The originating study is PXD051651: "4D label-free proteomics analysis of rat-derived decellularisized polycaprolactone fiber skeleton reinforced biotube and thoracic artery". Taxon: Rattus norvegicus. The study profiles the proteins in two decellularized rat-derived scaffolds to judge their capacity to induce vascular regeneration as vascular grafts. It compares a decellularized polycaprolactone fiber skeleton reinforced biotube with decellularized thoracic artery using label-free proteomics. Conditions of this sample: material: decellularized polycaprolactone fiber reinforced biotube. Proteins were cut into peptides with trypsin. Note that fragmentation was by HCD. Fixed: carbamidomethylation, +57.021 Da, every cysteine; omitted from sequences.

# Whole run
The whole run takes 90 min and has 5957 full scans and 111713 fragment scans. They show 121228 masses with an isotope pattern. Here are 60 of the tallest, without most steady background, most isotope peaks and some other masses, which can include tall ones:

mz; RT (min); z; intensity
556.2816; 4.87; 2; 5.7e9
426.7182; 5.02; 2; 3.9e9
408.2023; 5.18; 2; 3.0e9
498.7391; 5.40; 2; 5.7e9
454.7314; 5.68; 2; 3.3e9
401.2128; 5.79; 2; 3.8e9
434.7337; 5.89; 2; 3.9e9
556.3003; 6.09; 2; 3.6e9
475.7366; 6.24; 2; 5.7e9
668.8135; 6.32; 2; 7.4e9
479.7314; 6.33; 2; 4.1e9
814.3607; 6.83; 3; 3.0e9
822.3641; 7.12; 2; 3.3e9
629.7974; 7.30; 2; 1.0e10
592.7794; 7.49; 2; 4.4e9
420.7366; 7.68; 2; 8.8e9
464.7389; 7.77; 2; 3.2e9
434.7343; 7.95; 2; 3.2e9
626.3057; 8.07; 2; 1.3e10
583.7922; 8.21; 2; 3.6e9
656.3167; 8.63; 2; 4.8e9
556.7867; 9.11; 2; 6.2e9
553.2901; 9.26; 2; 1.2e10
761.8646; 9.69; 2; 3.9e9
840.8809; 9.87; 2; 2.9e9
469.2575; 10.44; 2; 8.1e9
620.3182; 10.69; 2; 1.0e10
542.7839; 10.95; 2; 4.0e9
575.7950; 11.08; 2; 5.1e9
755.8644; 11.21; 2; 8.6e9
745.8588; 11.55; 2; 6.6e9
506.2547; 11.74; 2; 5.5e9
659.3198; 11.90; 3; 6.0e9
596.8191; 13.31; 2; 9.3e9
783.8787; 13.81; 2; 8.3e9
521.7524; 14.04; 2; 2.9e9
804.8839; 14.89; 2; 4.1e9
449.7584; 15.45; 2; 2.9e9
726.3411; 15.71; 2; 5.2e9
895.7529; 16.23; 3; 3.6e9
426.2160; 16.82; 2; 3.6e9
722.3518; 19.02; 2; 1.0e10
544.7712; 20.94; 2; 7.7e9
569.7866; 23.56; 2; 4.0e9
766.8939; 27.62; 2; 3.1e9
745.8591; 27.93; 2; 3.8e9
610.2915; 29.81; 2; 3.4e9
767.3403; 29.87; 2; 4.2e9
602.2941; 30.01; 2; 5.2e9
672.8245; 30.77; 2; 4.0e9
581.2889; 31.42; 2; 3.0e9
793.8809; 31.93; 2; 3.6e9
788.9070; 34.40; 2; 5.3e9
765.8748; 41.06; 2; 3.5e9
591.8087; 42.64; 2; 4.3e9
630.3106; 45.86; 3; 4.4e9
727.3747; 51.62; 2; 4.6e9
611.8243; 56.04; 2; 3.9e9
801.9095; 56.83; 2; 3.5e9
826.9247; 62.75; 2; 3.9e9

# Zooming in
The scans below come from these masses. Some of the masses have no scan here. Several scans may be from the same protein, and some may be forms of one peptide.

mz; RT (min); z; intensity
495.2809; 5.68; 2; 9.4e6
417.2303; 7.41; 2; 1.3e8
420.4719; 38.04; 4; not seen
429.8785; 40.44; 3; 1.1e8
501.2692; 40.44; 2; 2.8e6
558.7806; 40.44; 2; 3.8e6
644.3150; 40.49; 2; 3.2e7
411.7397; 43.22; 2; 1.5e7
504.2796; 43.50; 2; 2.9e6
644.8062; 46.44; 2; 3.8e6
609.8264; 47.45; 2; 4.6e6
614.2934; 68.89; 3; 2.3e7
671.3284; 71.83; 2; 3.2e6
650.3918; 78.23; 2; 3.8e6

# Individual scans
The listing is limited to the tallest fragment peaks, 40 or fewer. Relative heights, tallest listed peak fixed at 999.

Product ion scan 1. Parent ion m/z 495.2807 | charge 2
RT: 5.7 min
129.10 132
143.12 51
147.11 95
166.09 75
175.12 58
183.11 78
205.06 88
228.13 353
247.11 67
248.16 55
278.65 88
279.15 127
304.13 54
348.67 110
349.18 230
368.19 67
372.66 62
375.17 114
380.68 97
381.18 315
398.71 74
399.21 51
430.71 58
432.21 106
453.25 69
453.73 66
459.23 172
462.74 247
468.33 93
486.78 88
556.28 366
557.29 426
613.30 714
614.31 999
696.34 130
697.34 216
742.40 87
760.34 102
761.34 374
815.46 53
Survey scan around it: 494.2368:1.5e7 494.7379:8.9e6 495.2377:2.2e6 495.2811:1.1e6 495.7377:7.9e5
Fragment ions: 147.11: y1, 248.16: y2, 468.33: b4, 742.40: b6, 129.10: y1-H2O, 815.46: y7-H2O, 486.78: parent-NH3²⁺
Proposed peptide: RVIVCNTK (90%)
Protein: Galectin-3 (Lgals3, P08699)

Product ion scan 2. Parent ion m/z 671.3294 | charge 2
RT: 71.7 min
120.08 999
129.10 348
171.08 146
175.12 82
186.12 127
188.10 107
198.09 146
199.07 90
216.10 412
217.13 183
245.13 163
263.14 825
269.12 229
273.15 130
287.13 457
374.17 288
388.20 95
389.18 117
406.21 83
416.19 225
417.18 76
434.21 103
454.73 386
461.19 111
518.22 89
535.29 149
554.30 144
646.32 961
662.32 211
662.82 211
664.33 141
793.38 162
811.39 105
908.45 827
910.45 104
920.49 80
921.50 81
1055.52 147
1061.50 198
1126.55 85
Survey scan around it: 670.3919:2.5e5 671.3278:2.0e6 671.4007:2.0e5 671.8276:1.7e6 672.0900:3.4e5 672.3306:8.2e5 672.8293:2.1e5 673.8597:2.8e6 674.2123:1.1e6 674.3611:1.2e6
Fragment ions: 263.14: y2, 535.29: y5, 664.33: y6, 908.45: y8, 454.73: y8²⁺, 1055.52: y9, 1126.55: y10, 216.10: b2, 287.13: b3, 434.21: b4, 245.13: y2-H2O, 646.32: y6-H2O, 793.38: y7-H2O, 198.09: b2-H2O, 199.07: b2-NH3, 269.12: b3-H2O, 416.19: b4-H2O, 1061.50: b10-H2O, 188.10: a2, 406.21: a4, 662.32: parent-H2O²⁺, 662.82: parent-NH3²⁺, 186.12: GK internal, 273.15: SGK internal, 374.17: PFE internal, 518.22: PFESG internal, 120.08: immonium F
Proposed peptide: QSAFPFESGKPF (99%)
Protein: Galectin-3 (Lgals3, P08699)

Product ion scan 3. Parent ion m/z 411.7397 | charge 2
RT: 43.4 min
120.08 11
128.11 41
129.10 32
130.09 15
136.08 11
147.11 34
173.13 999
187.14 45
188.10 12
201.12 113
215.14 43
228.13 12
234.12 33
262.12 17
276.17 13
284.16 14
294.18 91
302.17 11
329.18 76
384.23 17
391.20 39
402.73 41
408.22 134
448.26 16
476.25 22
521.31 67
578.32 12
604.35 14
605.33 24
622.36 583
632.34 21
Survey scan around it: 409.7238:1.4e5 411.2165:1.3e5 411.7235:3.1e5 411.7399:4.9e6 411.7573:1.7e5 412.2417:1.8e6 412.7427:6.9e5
Fragment ions: 147.11: y1, 294.18: y2, 408.22: y3, 521.31: y4, 622.36: y5, 201.12: b2, 302.17: b3, 129.10: y1-H2O, 130.09: y1-NH3, 276.17: y2-H2O, 391.20: y3-NH3, 604.35: y5-H2O, 605.33: y5-NH3, 284.16: b3-H2O, 173.13: a2, 402.73: parent-H2O²⁺, 187.14: IT-CO internal, 215.14: IT internal, 228.13: LN internal, 234.12: NF-CO internal, 262.12: NF internal, 329.18: TLN internal, 476.25: TLNF internal, 120.08: immonium F
Proposed peptide: SITLNFK (99%)
Protein: Galectin-3 (Lgals3, P08699)

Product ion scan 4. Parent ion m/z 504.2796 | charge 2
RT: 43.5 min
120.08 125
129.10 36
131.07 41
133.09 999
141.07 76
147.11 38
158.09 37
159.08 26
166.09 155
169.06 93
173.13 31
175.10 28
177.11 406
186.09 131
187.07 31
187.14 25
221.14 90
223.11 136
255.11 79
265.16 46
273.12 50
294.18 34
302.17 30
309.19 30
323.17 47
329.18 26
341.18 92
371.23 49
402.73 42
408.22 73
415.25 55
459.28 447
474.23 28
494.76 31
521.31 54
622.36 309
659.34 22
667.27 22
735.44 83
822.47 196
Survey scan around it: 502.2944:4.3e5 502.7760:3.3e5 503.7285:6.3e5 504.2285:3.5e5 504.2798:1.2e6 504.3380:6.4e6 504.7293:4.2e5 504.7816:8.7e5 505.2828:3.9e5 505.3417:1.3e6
Against scan 3, this peptide measures about 185.08 Da heavier. Shared peaks include that scan's y1, y2, y3, y4 and y5.
Fragment ions: 147.11: y1, 294.18: y2, 408.22: y3, 521.31: y4, 622.36: y5, 735.44: y6, 822.47: y7, 186.09: b2, 273.12: b3, 129.10: y1-H2O, 402.73: y7-H2O²⁺, 169.06: b2-NH3, 255.11: b3-H2O, 158.09: a2, 302.17: SIT internal, 329.18: TLN internal, 415.25: SITL internal, 120.08: immonium F
Proposed peptide: ANSITLNFK (99%)
Protein: Galectin-3 (Lgals3, P08699)

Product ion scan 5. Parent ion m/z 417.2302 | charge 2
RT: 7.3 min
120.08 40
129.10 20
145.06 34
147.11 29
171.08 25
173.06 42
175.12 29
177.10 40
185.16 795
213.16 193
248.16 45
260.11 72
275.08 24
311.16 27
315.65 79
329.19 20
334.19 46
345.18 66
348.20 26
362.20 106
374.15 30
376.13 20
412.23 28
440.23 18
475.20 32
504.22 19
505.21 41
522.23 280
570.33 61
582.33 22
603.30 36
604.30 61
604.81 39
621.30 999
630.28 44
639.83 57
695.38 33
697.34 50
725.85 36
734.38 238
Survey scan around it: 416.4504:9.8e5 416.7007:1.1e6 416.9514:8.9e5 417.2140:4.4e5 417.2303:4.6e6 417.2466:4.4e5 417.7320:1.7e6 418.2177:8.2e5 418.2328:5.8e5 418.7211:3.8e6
Fragment ions: 147.11: y1, 248.16: y2, 362.20: y3, 522.23: y4, 621.30: y5, 311.16: y5²⁺, 734.38: y6, 213.16: b2, 129.10: y1-H2O, 504.22: y4-H2O, 505.21: y4-NH3, 603.30: y5-H2O, 185.16: a2, 260.11: VC internal, 275.08: CN internal, 374.15: VCN internal, 376.13: CNT internal, 475.20: VCNT internal
Proposed peptide: VIVCNTK (99%)
Protein: Galectin-3 (Lgals3, P08699)

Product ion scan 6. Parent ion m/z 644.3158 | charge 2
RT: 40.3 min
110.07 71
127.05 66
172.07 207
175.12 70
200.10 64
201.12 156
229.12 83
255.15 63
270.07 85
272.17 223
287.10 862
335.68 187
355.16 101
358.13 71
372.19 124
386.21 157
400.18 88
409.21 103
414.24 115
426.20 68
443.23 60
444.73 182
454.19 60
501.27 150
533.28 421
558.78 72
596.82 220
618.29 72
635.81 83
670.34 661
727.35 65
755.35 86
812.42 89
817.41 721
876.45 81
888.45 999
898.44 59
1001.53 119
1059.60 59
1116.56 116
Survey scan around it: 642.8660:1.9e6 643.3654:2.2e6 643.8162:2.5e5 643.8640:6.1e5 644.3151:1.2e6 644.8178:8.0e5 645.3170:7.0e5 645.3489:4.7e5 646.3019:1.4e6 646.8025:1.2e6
Fragment ions: 175.12: y1, 272.17: y2, 386.21: y3, 533.28: y4, 670.34: y5, 335.68: y5²⁺, 817.41: y6, 409.21: y6²⁺, 888.45: y7, 444.73: y7²⁺, 1001.53: y8, 501.27: y8²⁺, 1116.56: y9, 558.78: y9²⁺, 172.07: b2, 287.10: b3, 400.18: b4, 618.29: b6, 755.35: b7, 255.15: y2-NH3, 270.07: b3-NH3, 454.19: b5-NH3, 372.19: a4, 727.35: a7, 201.12: DI-CO internal, 229.12: DI internal, 110.07: immonium H
Proposed peptide: GNDIAFHFNPR (99%)
Protein: Galectin-3 (Lgals3, P08699) (or a close relative)

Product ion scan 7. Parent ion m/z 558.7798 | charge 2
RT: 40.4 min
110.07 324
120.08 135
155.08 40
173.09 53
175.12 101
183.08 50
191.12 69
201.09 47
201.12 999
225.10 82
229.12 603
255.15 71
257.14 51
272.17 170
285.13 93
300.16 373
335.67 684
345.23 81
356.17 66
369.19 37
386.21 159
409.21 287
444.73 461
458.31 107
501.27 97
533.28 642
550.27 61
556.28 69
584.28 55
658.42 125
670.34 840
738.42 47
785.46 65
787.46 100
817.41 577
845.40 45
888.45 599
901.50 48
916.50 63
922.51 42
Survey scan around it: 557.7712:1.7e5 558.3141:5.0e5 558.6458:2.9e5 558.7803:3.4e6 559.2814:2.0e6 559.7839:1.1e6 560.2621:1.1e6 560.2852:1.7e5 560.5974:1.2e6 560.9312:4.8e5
Relative to scan 6, this peptide measures about 171.07 Da lighter. Recurring here: scan 6's y4, y5, y5²⁺, y6, y6²⁺, y7, y7²⁺ and y8²⁺. Shifted by that mass: that scan's b4 to 229.12 (b2 here), b7 to 584.28 (b5 here).
Fragment ions: 175.12: y1, 272.17: y2, 386.21: y3, 533.28: y4, 670.34: y5, 335.67: y5²⁺, 817.41: y6, 409.21: y6²⁺, 888.45: y7, 444.73: y7²⁺, 501.27: y8²⁺, 229.12: b2, 300.16: b3, 584.28: b5, 255.15: y2-NH3, 369.19: y3-NH3, 201.12: a2, 550.27: parent-NH3²⁺, 257.14: FH-CO internal, 285.13: FH internal, 356.17: AFH internal, 110.07: immonium H, 120.08: immonium F
Proposed peptide: DIAFHFNPR (99%)
Protein: Galectin-3 (Lgals3, P08699) (or a close relative)

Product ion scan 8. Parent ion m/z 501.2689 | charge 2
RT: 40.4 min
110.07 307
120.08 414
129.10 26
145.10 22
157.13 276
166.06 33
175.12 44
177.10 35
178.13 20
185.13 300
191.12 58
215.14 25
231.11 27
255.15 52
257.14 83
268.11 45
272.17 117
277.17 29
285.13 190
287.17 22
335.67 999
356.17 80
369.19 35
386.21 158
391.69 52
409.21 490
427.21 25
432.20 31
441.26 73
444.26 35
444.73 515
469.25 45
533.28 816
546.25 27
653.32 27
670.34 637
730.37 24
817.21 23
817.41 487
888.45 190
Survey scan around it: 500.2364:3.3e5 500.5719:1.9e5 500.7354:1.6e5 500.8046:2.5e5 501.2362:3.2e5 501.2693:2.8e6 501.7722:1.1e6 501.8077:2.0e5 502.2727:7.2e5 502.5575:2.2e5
Relative to scan 7, the neutral mass is about 115.02 Da lighter. The two peak together, so the shorter may have broken off the longer in the ion source. Shared peaks include that scan's y3, y4, y5, y5²⁺, y6, y6²⁺, y7 and y7²⁺. Moved by the same mass: scan 7's b3 to 185.13 (b2 here), b5 to 469.25 (b4 here).
Fragment ions: 175.12: y1, 272.17: y2, 386.21: y3, 533.28: y4, 670.34: y5, 335.67: y5²⁺, 817.41: y6, 409.21: y6²⁺, 888.45: y7, 444.73: y7²⁺, 185.13: b2, 469.25: b4, 730.37: b6, 255.15: y2-NH3, 369.19: y3-NH3, 157.13: a2, 441.26: a4, 257.14: FH-CO internal, 285.13: FH internal, 356.17: AFH internal, 432.20: FHF internal, 546.25: FHFN internal, 110.07: immonium H, 120.08: immonium F
Proposed peptide: IAFHFNPR (99%)
Protein: Galectin-3 (Lgals3, P08699) (or a close relative)

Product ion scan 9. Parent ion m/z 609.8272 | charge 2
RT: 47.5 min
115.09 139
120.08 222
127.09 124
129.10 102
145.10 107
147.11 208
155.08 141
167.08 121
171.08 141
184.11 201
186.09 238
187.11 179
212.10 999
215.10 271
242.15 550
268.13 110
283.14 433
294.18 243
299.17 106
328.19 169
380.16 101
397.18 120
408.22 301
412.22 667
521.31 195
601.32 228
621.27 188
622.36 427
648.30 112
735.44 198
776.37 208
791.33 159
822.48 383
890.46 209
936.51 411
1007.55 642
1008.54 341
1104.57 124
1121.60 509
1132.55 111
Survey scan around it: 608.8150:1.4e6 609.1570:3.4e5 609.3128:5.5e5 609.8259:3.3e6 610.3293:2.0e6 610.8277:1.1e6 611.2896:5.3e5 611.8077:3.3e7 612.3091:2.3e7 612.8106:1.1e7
Against scan 4, the neutral mass is about 211.10 Da heavier. Shared peaks include scan 4's y1, y2, y3, y4, y5, y6 and y7. Moved by the same mass: scan 4's b2 to 397.18 (b4 here).
Fragment ions: 147.11: y1, 294.18: y2, 408.22: y3, 521.31: y4, 622.36: y5, 735.44: y6, 822.48: y7, 936.51: y8, 1007.55: y9, 1121.60: y10, 212.10: b2, 283.14: b3, 397.18: b4, 129.10: y1-H2O, 1104.57: y10-NH3, 380.16: b4-NH3, 184.11: a2, 601.32: parent-NH3²⁺, 186.09: NA internal, 120.08: immonium F
Proposed peptide: PNANSITLNFK (99%)
Protein: Galectin-3 (Lgals3, P08699)

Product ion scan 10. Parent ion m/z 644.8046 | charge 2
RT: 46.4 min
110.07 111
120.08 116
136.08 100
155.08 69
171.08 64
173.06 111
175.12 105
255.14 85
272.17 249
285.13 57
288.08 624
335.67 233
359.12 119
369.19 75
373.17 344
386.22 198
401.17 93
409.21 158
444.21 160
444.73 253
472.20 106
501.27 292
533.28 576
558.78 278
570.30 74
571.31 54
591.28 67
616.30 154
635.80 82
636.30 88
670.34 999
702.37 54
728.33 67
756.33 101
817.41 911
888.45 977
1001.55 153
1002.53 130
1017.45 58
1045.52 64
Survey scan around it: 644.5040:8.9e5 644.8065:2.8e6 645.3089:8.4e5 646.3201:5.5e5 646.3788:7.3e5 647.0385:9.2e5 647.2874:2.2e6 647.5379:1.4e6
Relative to scan 6, this peptide measures about 0.98 Da heavier. The peaks in common include that scan's y5, y5²⁺, y6, y6²⁺, y7, y7²⁺, y8²⁺ and y9²⁺. Moved by the same mass: that scan's b3 to 288.08, b4 to 401.17, b7 to 756.33.
Fragment ions: 175.12: y1, 272.17: y2, 386.22: y3, 533.28: y4, 670.34: y5, 335.67: y5²⁺, 817.41: y6, 409.21: y6²⁺, 888.45: y7, 444.73: y7²⁺, 501.27: y8²⁺, 558.78: y9²⁺, 616.30: y10²⁺, 173.06: b2, 288.08: b3, 401.17: b4, 472.20: b5, 756.33: b7, 1017.45: b9, 255.14: y2-NH3, 369.19: y3-NH3, 373.17: a4, 444.21: a5, 728.33: a7, 635.80: parent-H2O²⁺, 285.13: FH internal, 110.07: immonium H, 120.08: immonium F, 636.30: parent-H2O²⁺+i
Proposed peptide: GN[+0.9840]DIAFHFNPR (99%)
Protein: Galectin-3 (Lgals3, P08699) (or a close relative)

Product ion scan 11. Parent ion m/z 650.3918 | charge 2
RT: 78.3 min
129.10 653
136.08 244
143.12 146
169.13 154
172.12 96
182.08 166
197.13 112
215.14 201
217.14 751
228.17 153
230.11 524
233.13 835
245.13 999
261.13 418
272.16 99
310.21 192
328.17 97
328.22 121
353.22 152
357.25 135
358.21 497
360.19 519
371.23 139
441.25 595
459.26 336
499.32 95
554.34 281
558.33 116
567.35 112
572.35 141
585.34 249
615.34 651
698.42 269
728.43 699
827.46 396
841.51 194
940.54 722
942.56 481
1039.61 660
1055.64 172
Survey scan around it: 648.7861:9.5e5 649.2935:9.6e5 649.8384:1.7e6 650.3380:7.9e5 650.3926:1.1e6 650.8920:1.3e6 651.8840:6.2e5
Fragment ions: 230.11: y2, 558.33: y5, 615.34: y6, 728.43: y7, 841.51: y8, 1055.64: y10, 245.13: b2, 459.26: b4, 572.35: b5, 942.56: b9, 441.25: b4-H2O, 554.34: b5-H2O, 217.14: a2, 197.13: IT-H2O internal, 215.14: IT internal, 228.17: VK internal, 272.16: IGT internal, 310.21: LIT-H2O internal, 328.22: LIT internal, 371.23: IGTV internal
Proposed peptide: MLITIIGTVKPN (99%)
Protein: Galectin-3 (Lgals3, P08699)

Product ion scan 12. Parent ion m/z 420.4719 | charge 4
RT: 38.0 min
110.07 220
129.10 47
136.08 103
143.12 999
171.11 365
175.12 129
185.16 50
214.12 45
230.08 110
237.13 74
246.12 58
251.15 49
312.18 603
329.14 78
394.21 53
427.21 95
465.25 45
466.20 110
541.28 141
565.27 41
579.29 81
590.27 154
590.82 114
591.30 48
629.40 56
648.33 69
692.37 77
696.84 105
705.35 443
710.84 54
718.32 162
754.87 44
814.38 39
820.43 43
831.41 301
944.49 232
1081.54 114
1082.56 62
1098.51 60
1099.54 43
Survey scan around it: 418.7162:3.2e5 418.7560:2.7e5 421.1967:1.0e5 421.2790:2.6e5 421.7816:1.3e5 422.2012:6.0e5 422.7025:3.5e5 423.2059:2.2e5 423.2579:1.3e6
Fragment ions: 175.12: y1, 312.18: y2, 427.21: y3, 590.27: y4, 718.32: y5, 831.41: y6, 944.49: y7, 1081.54: y8, 541.28: y8²⁺, 590.82: y9²⁺, 394.21: y9³⁺, 648.33: y10²⁺, 705.35: y11²⁺, 754.87: y12²⁺, 171.11: b2, 814.38: y6-NH3, 696.84: y11-NH3²⁺, 143.12: a2, 214.12: VN internal, 230.08: ND internal, 237.13: VH internal, 251.15: HL internal, 329.14: VND internal, 465.25: DVHL internal, 466.20: NDVH internal, 110.07: immonium H, 136.08: immonium Y
Proposed peptide: VAVNDVHLLQYN[+0.9840]HR (99%)
Protein: Galectin-3 (Lgals3, P08699)

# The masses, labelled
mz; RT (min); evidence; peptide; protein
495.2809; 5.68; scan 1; RVIVCNTK; Lgals3
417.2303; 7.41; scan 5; VIVCNTK; Lgals3
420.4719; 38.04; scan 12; VAVNDVHLLQYN[+0.9840]HR; Lgals3
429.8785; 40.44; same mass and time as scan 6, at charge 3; GNDIAFHFNPR; Lgals3 (or a close relative)
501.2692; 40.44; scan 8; IAFHFNPR; Lgals3 (or a close relative)
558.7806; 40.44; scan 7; DIAFHFNPR; Lgals3 (or a close relative)
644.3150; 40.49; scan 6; GNDIAFHFNPR; Lgals3 (or a close relative)
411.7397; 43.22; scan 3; SITLNFK; Lgals3
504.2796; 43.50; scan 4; ANSITLNFK; Lgals3
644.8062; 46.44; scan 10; GN[+0.9840]DIAFHFNPR; Lgals3 (or a close relative)
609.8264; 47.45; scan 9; PNANSITLNFK; Lgals3
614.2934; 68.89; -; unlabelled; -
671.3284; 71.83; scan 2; QSAFPFESGKPF; Lgals3
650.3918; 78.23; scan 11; MLITIIGTVKPN; Lgals3

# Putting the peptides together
- Scans 1, 2, 3, 4, 5, 6, 7, 8, 9, 10, 11 and 12: 11 peptides of Galectin-3 (Lgals3, P08699). These scans cover residues 142-162, 164-174, 181-188, 199-210 and 223-236 of its 262 residues. 3 of the peptides could also come from a close relative.